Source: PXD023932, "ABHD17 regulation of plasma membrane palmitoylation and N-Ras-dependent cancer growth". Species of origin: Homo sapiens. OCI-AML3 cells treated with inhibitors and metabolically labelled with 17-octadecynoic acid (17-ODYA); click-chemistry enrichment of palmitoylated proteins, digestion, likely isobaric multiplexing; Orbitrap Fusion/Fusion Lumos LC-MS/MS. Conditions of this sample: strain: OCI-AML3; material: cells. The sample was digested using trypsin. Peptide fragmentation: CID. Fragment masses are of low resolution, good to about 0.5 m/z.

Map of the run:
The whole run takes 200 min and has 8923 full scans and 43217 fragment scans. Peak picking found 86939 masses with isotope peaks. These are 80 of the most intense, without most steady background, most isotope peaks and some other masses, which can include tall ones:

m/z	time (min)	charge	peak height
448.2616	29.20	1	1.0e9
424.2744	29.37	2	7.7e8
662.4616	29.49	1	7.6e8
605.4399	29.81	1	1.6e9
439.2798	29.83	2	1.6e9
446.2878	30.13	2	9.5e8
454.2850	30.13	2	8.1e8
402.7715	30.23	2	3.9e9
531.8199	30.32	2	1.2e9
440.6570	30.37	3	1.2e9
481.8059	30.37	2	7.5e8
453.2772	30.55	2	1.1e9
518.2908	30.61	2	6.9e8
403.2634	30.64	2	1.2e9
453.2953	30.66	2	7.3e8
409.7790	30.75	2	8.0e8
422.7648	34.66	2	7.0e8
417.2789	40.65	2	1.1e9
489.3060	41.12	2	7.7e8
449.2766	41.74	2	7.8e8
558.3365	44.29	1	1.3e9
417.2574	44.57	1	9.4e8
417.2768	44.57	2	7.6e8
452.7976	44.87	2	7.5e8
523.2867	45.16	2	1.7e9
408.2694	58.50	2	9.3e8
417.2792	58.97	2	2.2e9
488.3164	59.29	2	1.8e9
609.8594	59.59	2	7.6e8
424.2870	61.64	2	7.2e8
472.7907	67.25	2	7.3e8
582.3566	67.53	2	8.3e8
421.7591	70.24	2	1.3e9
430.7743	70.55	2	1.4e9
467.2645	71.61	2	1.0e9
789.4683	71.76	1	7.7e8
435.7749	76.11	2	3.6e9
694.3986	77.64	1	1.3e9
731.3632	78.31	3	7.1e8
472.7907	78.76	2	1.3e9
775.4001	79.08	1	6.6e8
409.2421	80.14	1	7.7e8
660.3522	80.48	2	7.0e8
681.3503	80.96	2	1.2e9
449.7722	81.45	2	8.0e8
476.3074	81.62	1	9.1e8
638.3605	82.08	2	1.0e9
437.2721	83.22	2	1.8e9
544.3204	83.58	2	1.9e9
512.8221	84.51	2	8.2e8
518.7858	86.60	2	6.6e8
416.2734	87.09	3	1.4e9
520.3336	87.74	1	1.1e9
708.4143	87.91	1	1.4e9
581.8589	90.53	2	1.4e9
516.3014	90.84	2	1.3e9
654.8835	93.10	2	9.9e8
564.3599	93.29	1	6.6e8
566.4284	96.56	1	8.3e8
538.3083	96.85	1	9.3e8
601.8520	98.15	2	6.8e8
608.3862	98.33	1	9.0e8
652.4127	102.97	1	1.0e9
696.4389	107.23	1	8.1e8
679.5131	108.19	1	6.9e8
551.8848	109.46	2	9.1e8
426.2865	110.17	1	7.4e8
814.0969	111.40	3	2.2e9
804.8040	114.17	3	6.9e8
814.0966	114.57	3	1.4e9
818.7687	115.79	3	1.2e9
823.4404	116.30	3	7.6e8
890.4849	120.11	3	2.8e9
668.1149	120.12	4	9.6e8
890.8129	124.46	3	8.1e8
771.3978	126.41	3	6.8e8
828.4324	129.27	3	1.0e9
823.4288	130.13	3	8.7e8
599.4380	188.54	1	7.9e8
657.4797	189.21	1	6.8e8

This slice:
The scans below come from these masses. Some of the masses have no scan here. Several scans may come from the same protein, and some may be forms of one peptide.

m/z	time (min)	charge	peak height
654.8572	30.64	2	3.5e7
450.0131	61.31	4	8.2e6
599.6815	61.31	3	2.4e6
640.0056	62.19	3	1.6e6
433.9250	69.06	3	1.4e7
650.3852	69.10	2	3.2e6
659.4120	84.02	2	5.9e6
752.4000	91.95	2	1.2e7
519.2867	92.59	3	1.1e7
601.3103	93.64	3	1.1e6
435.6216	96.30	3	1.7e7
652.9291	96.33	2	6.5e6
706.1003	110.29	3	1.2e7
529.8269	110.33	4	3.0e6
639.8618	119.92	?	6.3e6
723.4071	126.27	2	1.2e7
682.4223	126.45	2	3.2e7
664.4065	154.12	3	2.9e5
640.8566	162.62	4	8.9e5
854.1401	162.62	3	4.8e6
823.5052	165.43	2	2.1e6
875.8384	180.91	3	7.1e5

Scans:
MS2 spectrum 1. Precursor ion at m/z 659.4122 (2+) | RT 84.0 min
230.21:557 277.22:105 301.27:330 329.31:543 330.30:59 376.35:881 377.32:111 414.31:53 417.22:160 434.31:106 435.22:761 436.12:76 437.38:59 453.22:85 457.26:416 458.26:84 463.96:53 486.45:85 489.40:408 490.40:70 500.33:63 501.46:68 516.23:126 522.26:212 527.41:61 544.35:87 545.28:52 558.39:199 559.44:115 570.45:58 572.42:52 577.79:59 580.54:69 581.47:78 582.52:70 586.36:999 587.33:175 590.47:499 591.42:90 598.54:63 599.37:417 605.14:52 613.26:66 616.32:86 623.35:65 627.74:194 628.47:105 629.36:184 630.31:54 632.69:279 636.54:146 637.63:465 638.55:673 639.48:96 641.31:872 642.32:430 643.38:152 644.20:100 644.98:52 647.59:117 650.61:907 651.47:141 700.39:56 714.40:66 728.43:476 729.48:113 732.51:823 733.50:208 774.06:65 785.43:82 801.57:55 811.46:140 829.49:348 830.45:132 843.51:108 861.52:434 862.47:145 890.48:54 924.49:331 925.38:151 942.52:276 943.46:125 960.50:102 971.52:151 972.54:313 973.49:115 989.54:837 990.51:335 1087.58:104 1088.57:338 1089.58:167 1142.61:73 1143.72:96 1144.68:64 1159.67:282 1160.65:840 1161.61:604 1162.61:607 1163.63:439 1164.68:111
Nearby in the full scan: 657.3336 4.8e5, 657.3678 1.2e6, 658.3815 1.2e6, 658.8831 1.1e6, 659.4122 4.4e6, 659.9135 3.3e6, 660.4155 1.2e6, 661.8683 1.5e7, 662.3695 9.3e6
Explained peaks: 376.35 y1 | 489.40 y2 | 590.47 y3 | 732.51 y5 | 861.52 y6 | 989.54 y7 | 329.31 b1 | 457.26 b2 | 586.36 b3 | 728.43 b5 | 829.49 b6 | 942.52 b7 | 572.42 y3-H2O | 714.40 y5-H2O | 843.51 y6-H2O | 811.46 b6-H2O | 301.27 a1 | 558.39 a3 | 629.36 a4 | 700.39 a5 | 801.57 a6 | 650.61 parent-H2O++ | 377.32 y1 13C | 458.26 b2 13C | 490.40 y2 13C | 587.33 b3 13C | 591.42 y3 13C | 729.48 b5 13C | 733.50 y5 13C | 830.45 b6 13C | 862.47 y6 13C | 943.46 b7 13C | 990.51 y7 13C
Candidates:
1. (tmt)-VQEAATIK(tmt)	almost certain

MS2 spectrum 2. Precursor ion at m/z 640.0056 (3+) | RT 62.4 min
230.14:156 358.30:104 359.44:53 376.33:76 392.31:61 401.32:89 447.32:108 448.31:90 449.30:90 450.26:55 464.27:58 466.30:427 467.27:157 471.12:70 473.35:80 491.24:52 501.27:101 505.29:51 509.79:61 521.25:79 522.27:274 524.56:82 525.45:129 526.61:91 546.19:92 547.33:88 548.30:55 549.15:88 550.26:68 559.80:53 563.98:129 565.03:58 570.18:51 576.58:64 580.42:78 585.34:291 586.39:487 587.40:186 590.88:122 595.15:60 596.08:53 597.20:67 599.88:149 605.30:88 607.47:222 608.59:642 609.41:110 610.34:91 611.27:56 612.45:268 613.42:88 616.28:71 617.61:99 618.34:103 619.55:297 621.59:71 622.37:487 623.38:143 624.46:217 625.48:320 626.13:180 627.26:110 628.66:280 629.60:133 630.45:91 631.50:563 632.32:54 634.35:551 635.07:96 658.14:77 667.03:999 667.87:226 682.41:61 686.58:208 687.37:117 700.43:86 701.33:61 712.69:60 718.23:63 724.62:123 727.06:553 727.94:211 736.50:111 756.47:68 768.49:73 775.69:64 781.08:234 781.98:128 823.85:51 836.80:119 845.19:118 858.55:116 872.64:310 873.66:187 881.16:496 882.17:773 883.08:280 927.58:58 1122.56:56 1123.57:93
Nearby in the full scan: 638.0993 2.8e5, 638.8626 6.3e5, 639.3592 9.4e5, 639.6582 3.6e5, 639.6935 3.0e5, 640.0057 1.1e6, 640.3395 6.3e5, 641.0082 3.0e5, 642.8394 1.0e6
Explained peaks: 466.30 y4 | 622.37 y5 | 667.03 y12++ | 724.62 y13++ | 781.08 y14++ | 358.30 b1 | 586.39 b3 | 700.43 b4 | 858.55 b6 | 473.35 b7++ | 727.06 b11++ | 775.69 b12++ | 823.85 b13++ | 872.64 b14++ | 768.49 y6-NH3 | 682.41 b4-H2O | 927.58 b7-H2O | 464.27 b7-H2O++ | 634.35 parent-H2O+++ | 467.27 y4 13C | 587.40 b3 13C | 623.38 y5 13C
Candidates:
1. (tmt)-QIDNTGSSTYRPPPR	almost certain

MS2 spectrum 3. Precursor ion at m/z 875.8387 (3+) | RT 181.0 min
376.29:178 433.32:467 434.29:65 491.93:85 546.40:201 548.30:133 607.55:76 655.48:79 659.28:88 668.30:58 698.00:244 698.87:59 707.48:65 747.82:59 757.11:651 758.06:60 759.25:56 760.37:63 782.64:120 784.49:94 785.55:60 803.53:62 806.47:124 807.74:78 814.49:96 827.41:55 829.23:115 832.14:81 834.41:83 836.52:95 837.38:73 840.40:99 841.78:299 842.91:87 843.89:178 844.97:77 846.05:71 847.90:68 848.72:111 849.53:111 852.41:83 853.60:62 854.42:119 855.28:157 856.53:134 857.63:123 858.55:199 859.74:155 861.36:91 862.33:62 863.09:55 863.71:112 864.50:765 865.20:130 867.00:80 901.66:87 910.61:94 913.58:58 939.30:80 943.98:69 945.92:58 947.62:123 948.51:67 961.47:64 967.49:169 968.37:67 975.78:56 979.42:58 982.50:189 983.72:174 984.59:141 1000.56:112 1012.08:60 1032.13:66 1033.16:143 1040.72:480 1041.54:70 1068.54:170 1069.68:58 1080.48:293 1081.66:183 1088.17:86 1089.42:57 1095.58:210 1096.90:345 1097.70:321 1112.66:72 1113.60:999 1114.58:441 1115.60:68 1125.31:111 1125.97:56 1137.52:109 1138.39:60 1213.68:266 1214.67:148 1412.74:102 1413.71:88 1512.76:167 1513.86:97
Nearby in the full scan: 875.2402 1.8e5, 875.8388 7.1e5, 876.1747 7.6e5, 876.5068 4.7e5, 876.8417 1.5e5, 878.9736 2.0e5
Explained peaks: 376.29 y1 | 433.32 y2 | 546.40 y3 | 806.47 y5 | 1213.68 y8 | 607.55 y8++ | 1512.76 y11 | 757.11 y11++ | 655.48 b4 | 784.49 b5 | 913.58 b6 | 1000.56 b7 | 1113.60 b8 | 1412.74 b11 | 829.23 b13++ | 910.61 b14++ | 1040.72 b16++ | 1096.90 b17++ | 982.50 b7-H2O | 1095.58 b8-H2O | 698.00 b11-H2O++ | 901.66 b14-H2O++ | 1088.17 b17-H2O++ | 434.29 y2 13C | 785.55 b5 13C | 1114.58 b8 13C | 1214.67 y8 13C | 1413.71 b11 13C | 1513.86 y11 13C
Candidates:
1. (tmt)-QLLAEESLPTTPFYFILGK(tmt)	almost certain

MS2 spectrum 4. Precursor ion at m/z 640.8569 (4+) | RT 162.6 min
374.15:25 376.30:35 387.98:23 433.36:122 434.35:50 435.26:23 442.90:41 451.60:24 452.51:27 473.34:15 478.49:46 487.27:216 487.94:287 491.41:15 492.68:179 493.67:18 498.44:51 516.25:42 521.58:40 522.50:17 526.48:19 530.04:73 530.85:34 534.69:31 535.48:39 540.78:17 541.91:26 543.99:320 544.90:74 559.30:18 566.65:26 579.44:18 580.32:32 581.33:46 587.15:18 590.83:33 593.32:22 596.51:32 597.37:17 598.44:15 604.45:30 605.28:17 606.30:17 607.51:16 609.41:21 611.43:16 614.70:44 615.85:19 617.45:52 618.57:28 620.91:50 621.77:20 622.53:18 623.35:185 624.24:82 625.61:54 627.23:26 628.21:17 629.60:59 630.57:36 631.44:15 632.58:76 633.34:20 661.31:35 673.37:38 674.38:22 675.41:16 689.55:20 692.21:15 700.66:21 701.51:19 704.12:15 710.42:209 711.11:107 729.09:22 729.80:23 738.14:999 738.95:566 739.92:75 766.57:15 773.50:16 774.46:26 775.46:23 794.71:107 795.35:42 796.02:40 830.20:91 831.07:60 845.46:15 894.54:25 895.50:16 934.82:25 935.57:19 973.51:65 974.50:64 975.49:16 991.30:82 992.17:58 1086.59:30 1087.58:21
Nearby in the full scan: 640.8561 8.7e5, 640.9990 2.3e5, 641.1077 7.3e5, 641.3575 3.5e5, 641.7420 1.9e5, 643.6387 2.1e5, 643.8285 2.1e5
Explained peaks: 376.30 y1 | 433.36 y2 | 580.32 y3 | 738.14 y11++ | 492.68 y11+++ | 794.71 y12++ | 830.20 y13++ | 711.11 y17+++ | 487.27 b3 | 673.37 b4 | 774.46 b5 | 973.51 b7 | 1086.59 b8 | 543.99 b8++ | 991.30 b16++ | 623.35 y9-NH3++ or y9-H2O++ | 434.35 y2 13C | 674.38 b4 13C | 1087.58 b8 13C
Candidates:
1. (tmt)-ISGWTQALPDM(ox)VVSHLFGK(tmt)	almost certain

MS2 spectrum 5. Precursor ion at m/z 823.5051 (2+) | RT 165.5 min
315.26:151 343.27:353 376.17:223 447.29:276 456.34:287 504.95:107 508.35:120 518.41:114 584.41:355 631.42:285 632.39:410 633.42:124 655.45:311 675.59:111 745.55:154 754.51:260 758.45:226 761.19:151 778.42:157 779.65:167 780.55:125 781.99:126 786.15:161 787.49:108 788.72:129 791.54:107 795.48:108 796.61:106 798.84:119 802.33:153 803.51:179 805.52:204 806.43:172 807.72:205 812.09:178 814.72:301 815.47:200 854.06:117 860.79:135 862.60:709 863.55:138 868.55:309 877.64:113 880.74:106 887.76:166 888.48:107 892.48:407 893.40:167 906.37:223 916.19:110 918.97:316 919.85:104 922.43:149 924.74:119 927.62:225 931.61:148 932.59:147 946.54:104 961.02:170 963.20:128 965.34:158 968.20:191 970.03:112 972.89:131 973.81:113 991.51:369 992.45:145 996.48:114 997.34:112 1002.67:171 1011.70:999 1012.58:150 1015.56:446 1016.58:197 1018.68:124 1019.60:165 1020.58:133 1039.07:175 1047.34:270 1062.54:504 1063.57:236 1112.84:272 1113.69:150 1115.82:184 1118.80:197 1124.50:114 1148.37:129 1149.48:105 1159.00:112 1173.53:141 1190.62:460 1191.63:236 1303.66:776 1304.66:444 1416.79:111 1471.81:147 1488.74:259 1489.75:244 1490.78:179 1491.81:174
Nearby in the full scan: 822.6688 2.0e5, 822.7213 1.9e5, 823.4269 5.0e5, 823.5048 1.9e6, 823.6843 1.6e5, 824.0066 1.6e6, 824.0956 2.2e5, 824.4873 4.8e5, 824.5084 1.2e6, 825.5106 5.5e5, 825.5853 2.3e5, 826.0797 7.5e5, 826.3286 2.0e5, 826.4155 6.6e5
Explained peaks: 631.42 y5 | 778.42 y6 | 892.48 y7 | 991.51 y8 | 1062.54 y9 | 1190.62 y10 | 1303.66 y11 | 343.27 b1 | 456.34 b2 | 584.41 b3 | 655.45 b4 | 754.51 b5 | 868.55 b6 | 1015.56 b7 | 1471.81 b11 | 315.26 a1 | 814.72 parent-H2O++ | 893.40 y7 13C | 992.45 y8 13C | 1016.58 b7 13C | 1063.57 y9 13C | 1191.63 y10 13C | 1304.66 y11 13C
Candidates:
1. (tmt)-ILQAVNFPFLVR	almost certain

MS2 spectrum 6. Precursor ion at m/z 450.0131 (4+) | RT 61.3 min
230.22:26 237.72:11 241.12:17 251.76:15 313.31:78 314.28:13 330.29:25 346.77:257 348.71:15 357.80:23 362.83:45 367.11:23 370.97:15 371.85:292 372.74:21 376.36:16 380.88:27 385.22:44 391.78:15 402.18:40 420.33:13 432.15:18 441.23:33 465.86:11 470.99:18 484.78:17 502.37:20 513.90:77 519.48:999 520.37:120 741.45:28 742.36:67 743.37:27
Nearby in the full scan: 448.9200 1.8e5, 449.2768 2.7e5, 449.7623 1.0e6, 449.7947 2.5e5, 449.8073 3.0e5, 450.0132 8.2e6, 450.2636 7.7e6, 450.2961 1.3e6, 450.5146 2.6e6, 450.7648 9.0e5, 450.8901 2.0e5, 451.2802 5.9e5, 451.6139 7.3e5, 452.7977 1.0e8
Explained peaks: 519.48 y8++ | 346.77 y8+++ | 380.88 b5++ | 385.22 b4-H2O | 742.36 b5-H2O | 371.85 b5-H2O++
Candidates:
1. EESGK(tmt)PGAHVTVK(tmt)	almost certain

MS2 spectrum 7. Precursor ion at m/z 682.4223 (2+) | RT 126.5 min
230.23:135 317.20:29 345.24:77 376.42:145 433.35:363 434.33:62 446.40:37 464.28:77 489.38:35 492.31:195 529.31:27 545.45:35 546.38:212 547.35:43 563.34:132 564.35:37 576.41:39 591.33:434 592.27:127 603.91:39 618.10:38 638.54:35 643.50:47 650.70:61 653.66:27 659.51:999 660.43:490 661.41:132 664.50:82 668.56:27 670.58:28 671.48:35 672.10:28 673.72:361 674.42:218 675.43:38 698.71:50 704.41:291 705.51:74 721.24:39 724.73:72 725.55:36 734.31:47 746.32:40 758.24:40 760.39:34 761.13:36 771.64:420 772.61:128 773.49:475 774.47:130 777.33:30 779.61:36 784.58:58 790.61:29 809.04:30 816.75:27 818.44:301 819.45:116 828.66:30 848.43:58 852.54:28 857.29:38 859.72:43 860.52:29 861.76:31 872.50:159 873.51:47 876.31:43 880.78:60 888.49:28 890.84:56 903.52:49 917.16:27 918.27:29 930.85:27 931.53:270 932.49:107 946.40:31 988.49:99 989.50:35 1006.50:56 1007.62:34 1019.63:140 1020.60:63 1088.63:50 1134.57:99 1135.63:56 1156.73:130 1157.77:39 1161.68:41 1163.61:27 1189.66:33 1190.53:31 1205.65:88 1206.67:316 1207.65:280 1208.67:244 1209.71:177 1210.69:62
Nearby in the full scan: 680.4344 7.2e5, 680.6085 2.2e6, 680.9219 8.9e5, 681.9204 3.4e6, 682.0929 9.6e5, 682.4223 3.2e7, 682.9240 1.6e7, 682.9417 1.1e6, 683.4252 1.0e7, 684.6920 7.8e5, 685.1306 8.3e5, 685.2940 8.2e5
Explained peaks: 376.42 y1 | 546.38 y3 | 659.51 y4 | 773.49 y5 | 1019.63 y7 | 345.24 b1 | 591.33 b3 | 818.44 b5 | 988.49 b7 | 529.31 y3-NH3 | 903.52 y6-NH3 | 317.20 a1 | 563.34 a3 | 673.72 parent-H2O++ | 547.35 y3 13C | 592.27 b3 13C | 660.43 y4 13C | 774.47 y5 13C | 819.45 b5 13C | 989.50 b7 13C | 1020.60 y7 13C
Candidates:
1. (tmt)-DVFNLVAK(tmt)	highly likely
2. (tmt)-DFVNLVAK(tmt)	less likely
The order of two neighbouring residues is in doubt.

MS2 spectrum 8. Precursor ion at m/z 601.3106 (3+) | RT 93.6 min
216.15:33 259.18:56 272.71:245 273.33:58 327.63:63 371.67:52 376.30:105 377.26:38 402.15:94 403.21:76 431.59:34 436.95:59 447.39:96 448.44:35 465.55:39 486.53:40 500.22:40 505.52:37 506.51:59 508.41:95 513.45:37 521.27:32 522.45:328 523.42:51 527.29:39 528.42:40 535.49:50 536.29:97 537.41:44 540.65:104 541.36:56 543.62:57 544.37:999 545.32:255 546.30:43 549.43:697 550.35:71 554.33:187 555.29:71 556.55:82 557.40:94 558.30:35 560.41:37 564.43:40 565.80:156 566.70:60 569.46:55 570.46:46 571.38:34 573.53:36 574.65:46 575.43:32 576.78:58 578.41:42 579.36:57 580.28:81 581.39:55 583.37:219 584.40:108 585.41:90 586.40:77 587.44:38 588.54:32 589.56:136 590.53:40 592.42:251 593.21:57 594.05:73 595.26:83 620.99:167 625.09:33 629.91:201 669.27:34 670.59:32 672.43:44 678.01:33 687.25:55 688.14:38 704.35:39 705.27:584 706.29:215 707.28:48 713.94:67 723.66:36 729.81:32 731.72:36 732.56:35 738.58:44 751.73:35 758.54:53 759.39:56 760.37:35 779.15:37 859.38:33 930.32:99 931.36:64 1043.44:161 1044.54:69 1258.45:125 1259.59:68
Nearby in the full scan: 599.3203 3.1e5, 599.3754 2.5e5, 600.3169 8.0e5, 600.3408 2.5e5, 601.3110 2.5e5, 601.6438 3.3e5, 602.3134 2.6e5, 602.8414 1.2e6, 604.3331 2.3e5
Explained peaks: 376.30 y1 | 447.39 y2 | 544.37 y3 | 272.71 y3++ | 672.43 y4 | 759.39 y5 | 549.43 y8++ | 705.27 b7 | 402.15 b8++ | 930.32 b9 | 1043.44 b10 | 522.45 b10++ | 565.80 b11++ | 1258.45 b12 | 629.91 b12++ | 527.29 y3-NH3 | 687.25 b7-H2O | 620.99 b12-H2O++ | 595.26 parent-H2O+++ | 377.26 y1 13C | 448.44 y2 13C | 545.32 y3 13C | 706.29 b7 13C | 760.37 y5 13C | 931.36 b9 13C | 1044.54 b10 13C | 1259.59 b12 13C
Candidates:
1. MADC(cam)GGLPQISQPAK(tmt)	almost certain

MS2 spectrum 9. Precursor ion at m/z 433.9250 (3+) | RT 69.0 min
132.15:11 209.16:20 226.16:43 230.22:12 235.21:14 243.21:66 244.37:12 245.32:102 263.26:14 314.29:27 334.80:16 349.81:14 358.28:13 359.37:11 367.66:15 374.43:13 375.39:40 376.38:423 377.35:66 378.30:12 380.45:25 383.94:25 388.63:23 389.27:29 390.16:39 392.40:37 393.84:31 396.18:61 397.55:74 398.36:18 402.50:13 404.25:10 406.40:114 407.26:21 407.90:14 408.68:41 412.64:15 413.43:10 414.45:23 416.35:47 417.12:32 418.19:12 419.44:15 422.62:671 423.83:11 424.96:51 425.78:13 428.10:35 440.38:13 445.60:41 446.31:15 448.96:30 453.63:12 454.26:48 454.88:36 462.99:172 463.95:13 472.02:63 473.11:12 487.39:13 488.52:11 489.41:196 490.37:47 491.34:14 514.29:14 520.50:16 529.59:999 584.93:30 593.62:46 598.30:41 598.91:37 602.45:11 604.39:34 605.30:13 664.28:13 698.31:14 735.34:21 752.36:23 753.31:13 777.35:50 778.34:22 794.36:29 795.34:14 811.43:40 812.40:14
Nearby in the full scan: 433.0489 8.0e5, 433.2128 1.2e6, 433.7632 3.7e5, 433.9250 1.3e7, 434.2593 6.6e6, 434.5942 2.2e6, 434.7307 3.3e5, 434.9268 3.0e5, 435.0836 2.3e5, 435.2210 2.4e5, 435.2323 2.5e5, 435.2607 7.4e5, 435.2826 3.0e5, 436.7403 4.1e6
Explained peaks: 376.38 y1 | 489.41 y2 | 245.32 y2++ | 393.84 y5++ | 472.02 y6++ | 529.59 y7++ | 593.62 y8++ | 243.21 b2 | 811.43 b7 | 406.40 b7++ | 226.16 b2-NH3 | 462.99 b8++ or y6-H2O++ | 377.35 y1 13C | 490.37 y2 13C | 812.40 b7 13C
Candidates:
1. NQDRPSLLK(tmt)	almost certain

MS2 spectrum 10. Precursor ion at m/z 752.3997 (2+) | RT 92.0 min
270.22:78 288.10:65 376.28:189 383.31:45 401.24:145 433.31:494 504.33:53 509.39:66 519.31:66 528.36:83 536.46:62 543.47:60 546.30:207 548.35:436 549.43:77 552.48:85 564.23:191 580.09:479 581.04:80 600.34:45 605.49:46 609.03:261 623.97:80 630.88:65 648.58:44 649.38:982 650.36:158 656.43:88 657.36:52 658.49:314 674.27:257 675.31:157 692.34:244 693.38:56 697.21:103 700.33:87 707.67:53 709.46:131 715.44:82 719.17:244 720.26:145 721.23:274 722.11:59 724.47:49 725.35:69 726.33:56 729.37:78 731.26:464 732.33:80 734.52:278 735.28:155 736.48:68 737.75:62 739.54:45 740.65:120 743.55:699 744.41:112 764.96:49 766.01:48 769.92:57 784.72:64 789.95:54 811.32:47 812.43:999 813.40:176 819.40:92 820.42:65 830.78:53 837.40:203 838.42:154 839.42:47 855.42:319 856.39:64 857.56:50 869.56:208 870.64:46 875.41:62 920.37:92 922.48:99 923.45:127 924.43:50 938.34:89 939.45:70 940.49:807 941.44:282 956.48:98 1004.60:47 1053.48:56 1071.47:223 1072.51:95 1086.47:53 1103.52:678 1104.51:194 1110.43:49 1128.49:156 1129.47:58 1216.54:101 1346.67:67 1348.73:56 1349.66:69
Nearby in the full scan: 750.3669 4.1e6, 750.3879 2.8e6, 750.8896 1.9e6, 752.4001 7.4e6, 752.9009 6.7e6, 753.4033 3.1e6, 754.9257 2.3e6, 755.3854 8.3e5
Explained peaks: 376.28 y1 | 433.31 y2 | 548.35 y3 | 649.38 y4 | 812.43 y5 | 940.49 y6 | 1103.52 y7 | 552.48 y7++ | 1216.54 y8 | 609.03 y8++ | 658.49 y9++ | 288.10 b3 | 401.24 b4 | 564.23 b5 | 692.34 b6 | 855.42 b7 | 956.48 b8 | 1071.47 b9 | 1128.49 b10 | 922.48 y6-H2O | 923.45 y6-NH3 | 1086.47 y7-NH3 | 270.22 b3-H2O | 383.31 b4-H2O | 546.30 b5-H2O | 674.27 b6-H2O | 837.40 b7-H2O | 1053.48 b9-H2O | 1110.43 b10-H2O | 743.55 parent-H2O++ | 549.43 y3 13C | 650.36 y4 13C | 693.38 b6 13C | 813.40 y5 13C | 856.39 b7 13C | 924.43 y6-NH3 13C | 941.44 y6 13C | 1072.51 b9 13C | 1104.51 y7 13C | 1129.47 b10 13C
Candidates:
1. TSVLYQYTDGK(tmt)	almost certain

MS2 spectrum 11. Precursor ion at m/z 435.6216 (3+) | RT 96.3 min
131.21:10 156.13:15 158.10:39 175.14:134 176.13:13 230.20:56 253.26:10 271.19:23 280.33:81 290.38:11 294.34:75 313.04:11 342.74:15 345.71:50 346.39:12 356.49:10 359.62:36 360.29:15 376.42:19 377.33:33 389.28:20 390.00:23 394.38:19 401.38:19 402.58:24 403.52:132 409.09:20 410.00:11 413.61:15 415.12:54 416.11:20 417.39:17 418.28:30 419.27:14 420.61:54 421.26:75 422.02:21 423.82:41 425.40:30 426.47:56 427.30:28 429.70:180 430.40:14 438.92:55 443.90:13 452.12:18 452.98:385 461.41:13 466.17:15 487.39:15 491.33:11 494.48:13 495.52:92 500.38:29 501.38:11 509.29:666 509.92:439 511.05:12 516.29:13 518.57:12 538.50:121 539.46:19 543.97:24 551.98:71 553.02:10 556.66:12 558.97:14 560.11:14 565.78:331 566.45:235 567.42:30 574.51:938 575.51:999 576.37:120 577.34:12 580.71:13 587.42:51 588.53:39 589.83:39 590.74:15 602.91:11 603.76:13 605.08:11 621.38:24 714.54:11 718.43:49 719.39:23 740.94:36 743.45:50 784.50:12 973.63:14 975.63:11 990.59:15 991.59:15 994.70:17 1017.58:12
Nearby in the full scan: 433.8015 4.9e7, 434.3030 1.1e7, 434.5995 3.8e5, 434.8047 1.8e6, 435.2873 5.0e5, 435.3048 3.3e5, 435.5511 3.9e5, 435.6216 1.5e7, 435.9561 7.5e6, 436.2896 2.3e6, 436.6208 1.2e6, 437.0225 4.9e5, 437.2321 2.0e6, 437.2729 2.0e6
Explained peaks: 175.14 y1 | 500.38 y4 | 403.52 b3++ | 452.98 b4++ | 509.29 b5++ | 565.78 b6++ | 158.10 y1-NH3 | 271.19 y2-NH3 | 429.70 parent-H2O+++ | 501.38 y4 13C
Candidates:
1. (tmt)-K(tmt)MSVLLR	almost certain

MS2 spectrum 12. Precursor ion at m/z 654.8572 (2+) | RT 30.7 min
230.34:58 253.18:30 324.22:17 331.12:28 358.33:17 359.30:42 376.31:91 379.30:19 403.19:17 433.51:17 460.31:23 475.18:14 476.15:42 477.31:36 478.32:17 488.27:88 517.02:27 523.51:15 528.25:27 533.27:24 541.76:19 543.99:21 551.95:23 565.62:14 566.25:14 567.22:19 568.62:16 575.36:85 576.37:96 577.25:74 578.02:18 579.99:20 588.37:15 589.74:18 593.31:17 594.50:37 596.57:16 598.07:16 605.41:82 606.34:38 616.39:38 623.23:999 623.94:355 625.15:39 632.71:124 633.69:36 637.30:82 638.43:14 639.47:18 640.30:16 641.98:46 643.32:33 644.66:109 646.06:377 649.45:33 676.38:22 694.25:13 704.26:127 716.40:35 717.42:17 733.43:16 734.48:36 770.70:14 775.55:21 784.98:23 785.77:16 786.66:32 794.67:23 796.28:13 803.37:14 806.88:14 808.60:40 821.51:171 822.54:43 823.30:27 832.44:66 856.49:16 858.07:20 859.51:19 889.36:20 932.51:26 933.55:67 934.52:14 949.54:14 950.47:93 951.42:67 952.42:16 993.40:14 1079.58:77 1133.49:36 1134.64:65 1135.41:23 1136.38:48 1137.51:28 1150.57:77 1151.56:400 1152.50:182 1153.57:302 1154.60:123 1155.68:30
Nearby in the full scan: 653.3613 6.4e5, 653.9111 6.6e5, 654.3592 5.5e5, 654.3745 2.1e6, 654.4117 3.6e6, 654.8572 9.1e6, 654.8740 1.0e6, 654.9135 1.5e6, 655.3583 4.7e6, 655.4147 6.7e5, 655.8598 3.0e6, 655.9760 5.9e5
Explained peaks: 376.31 y1 | 477.31 y2 | 605.41 y3 | 734.48 y4 | 821.51 y5 | 950.47 y6 | 488.27 b2 | 575.36 b3 | 704.26 b4 | 832.44 b5 | 716.40 y4-H2O | 932.51 y6-H2O | 676.38 a4 | 646.06 parent-H2O++ | 606.34 y3 13C | 822.54 y5 13C | 951.42 y6 13C
Candidates:
1. (tmt)-EESEQTK(tmt)	almost certain

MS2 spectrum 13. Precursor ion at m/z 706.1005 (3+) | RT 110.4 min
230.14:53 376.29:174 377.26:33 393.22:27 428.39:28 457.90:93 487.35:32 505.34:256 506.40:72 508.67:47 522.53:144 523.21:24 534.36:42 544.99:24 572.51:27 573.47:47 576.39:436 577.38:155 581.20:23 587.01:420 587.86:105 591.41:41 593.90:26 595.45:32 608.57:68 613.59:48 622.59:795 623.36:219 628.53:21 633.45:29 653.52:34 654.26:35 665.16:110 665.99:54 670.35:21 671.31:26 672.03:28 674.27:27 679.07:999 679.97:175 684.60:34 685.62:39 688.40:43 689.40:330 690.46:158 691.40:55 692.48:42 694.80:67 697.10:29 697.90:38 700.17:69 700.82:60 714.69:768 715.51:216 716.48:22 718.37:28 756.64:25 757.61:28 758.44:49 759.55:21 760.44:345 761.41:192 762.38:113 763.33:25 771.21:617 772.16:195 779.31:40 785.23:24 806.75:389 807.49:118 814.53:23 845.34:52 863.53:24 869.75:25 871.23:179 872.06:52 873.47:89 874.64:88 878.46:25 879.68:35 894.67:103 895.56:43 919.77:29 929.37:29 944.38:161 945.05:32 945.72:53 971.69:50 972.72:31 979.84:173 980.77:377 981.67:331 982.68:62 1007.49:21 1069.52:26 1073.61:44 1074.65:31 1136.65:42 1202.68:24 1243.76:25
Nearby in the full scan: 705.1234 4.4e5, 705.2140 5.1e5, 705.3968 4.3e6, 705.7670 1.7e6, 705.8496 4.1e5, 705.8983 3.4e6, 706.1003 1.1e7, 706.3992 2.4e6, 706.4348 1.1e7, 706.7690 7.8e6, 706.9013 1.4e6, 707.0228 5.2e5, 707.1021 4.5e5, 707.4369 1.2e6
Explained peaks: 376.29 y1 | 505.34 y2 | 576.39 y3 | 689.40 y4 | 760.44 y5 | 873.47 y6 | 1073.61 y8 | 1202.68 y9 | 894.67 y12++ | 457.90 b4++ | 522.53 b5++ | 587.01 b6++ | 1243.76 b7 | 622.59 b7++ | 679.07 b8++ | 714.69 b9++ | 771.21 b10++ | 806.75 b11++ | 871.23 b12++ | 487.35 y2-H2O | 757.61 a3 | 377.26 y1 13C | 506.40 y2 13C | 577.38 y3 13C | 690.46 y4 13C | 761.41 y5 13C | 1074.65 y8 13C
Candidates:
1. (tmt)-VVK(tmt)EEEAIALAEK(tmt)	almost certain

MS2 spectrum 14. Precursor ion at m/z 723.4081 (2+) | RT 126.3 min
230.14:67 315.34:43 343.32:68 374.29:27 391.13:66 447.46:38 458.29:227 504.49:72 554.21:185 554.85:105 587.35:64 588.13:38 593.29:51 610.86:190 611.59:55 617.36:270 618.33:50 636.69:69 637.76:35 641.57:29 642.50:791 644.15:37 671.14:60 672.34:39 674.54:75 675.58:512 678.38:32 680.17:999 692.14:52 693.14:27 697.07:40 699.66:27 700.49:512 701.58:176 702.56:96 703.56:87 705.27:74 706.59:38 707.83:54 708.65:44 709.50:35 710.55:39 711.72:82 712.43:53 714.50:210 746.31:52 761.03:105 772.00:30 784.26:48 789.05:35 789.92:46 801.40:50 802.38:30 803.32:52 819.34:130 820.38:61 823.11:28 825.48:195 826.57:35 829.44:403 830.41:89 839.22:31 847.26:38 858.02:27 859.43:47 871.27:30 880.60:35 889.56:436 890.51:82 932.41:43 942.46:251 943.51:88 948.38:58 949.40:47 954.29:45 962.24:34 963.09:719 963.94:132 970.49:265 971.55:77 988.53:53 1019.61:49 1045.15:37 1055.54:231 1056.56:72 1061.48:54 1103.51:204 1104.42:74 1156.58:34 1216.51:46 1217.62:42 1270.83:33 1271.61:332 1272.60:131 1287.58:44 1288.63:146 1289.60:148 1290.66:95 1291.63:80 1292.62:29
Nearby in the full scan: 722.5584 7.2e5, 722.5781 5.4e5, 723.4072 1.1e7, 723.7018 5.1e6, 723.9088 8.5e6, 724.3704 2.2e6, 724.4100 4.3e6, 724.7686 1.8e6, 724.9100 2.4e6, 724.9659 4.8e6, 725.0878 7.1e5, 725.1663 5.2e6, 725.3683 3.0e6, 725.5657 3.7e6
Explained peaks: 391.13 y3 | 617.36 y5 | 746.31 y6 | 859.43 y7 | 988.53 y8 | 1103.51 y9 | 343.32 b1 | 458.29 b2 | 587.35 b3 | 700.49 b4 | 829.44 b5 | 942.46 b6 | 1055.54 b7 | 1156.58 b8 | 1271.61 b9 | 970.49 y8-H2O | 801.40 a5 | 714.50 parent-H2O++ | 618.33 y5 13C | 701.58 b4 13C | 830.41 b5 13C | 943.51 b6 13C | 1056.56 b7 13C | 1104.42 y9 13C | 1272.60 b9 13C
Candidates:
1. (tmt)-IDT(fo)IEIITDR	highly likely

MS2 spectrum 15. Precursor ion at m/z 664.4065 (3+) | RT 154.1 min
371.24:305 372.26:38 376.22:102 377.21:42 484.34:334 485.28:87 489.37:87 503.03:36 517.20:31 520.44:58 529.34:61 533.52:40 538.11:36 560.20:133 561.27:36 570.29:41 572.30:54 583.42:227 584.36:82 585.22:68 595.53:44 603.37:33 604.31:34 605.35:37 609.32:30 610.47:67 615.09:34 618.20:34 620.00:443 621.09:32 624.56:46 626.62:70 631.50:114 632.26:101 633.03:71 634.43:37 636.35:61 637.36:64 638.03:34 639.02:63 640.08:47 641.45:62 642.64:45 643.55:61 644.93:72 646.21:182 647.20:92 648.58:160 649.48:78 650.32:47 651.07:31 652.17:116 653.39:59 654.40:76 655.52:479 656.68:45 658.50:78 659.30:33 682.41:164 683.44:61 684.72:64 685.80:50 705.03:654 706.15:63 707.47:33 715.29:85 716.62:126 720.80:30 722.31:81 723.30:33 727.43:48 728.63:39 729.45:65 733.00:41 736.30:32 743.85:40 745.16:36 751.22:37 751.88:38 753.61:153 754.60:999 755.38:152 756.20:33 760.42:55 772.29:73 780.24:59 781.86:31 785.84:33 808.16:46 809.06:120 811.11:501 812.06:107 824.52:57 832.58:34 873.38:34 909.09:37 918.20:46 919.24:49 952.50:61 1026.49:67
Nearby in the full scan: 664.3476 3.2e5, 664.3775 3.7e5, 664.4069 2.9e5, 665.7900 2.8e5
Explained peaks: 371.24 y3 | 484.34 y4 | 583.42 y5 | 682.41 y6 | 753.61 y7 | 824.52 y8 | 952.50 y9 | 529.34 b3 | 715.29 b4 | 620.00 b10++ | 655.52 b11++ | 705.03 b12++ | 754.60 b13++ | 811.11 b14++ | 372.26 y3 13C | 485.28 y4 13C | 683.44 y6 13C
Candidates:
1. (tmt)-SLVWGPGLQAAVVLPVR	almost certain

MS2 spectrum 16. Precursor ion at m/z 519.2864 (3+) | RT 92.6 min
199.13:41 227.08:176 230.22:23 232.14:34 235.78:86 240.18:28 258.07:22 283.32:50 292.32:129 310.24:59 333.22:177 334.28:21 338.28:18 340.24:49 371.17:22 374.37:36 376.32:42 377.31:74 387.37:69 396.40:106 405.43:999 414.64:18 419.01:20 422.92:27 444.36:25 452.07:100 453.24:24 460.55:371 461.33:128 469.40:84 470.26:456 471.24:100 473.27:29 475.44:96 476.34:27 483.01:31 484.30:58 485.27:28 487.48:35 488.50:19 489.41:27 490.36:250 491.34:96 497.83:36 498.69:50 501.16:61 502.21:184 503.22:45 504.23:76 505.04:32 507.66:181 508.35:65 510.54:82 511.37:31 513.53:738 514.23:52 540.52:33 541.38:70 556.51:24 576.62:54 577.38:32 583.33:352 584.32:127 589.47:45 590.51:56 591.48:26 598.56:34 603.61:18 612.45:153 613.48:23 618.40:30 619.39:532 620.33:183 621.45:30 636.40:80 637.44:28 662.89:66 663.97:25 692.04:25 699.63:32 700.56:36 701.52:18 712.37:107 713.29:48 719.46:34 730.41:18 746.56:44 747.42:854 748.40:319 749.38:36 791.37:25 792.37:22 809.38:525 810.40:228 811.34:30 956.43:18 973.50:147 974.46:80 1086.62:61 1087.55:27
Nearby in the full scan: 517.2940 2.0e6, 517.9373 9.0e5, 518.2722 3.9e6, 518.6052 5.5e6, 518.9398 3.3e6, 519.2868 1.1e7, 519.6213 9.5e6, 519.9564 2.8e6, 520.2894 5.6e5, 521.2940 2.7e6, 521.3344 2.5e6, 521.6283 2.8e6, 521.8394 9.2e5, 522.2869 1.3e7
Explained peaks: 232.14 y2 | 333.22 y3 | 470.26 y4 | 235.78 y4++ | 583.33 y5 | 292.32 y5++ | 712.37 y6 | 809.38 y7 | 405.43 y7++ | 469.40 y8++ | 377.31 b1 | 490.36 b2 | 619.39 b3 | 747.42 b4 | 973.50 b6 | 1086.62 b7 | 612.45 b8++ | 662.89 b9++ | 396.40 y7-H2O++ | 513.53 parent-H2O+++ | 471.24 y4 13C | 491.34 b2 13C | 584.32 y5 13C | 620.33 b3 13C | 713.29 y6 13C | 748.40 b4 13C | 810.40 y7 13C | 974.46 b6 13C | 1087.55 b7 13C
Candidates:
1. (tmt)-FLEQPEIHTGR	almost certain

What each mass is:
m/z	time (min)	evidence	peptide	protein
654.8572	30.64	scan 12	(tmt)-EESEQTK(tmt)	CD86
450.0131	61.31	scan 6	EESGK(tmt)PGAHVTVK(tmt)	HNRNPA2B1
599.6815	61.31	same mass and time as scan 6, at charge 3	EESGK(tmt)PGAHVTVK(tmt)	HNRNPA2B1
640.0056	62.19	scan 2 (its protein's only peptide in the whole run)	(tmt)-QIDNTGSSTYRPPPR	ZDHHC18 (rests on one peptide)
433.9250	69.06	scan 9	NQDRPSLLK(tmt)	CERS2
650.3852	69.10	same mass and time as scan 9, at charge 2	NQDRPSLLK(tmt)	CERS2
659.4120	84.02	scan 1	(tmt)-VQEAATIK(tmt)	TMC8
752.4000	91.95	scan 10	TSVLYQYTDGK(tmt)	RAB27A
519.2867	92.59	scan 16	(tmt)-FLEQPEIHTGR	SLC30A6
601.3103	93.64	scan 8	MADC(cam)GGLPQISQPAK(tmt)	NDRG1
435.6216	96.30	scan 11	(tmt)-K(tmt)MSVLLR	CD86
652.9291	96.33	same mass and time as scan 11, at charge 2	(tmt)-K(tmt)MSVLLR	CD86
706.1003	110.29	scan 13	(tmt)-VVK(tmt)EEEAIALAEK(tmt)	RAB27A
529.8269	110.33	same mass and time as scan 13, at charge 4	(tmt)-VVK(tmt)EEEAIALAEK(tmt)	RAB27A
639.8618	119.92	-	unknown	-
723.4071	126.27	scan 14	(tmt)-IDT(fo)IEIITDR	HNRNPA2B1
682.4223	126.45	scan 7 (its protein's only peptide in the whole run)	(tmt)-DVFNLVAK(tmt)	FAT2 (rests on one peptide)
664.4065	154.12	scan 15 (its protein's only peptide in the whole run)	(tmt)-SLVWGPGLQAAVVLPVR	POGLUT3 (rests on one peptide)
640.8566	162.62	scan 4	(tmt)-ISGWTQALPDM(ox)VVSHLFGK(tmt)	NDRG1
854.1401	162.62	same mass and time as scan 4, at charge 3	(tmt)-ISGWTQALPDM(ox)VVSHLFGK(tmt)	NDRG1
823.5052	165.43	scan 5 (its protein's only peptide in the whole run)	(tmt)-ILQAVNFPFLVR	PRKACB (rests on one peptide)
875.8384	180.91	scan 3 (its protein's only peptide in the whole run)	(tmt)-QLLAEESLPTTPFYFILGK(tmt)	WDR75 (rests on one peptide)

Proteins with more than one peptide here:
- Scans 4 and 8: 2 peptides of Protein NDRG1 (NDRG1, Q92597). These scans cover residues 180-198 and 286-300 of its 394 residues.
- Scans 6 and 14: 2 peptides of Heterogeneous nuclear ribonucleoproteins A2/B1 (HNRNPA2B1, P22626). These scans cover residues 100-112 and 138-147 of its 353 residues.
- Scans 10 and 13: 2 peptides of Ras-related protein Rab-27A (RAB27A, P51159). These scans cover residues 23-33 and 142-154 of its 221 residues.
- Scans 11 and 12: 2 peptides of T-lymphocyte activation antigen CD86 (CD86, P42081). These scans cover residues 168-174 and 290-296 of its 329 residues.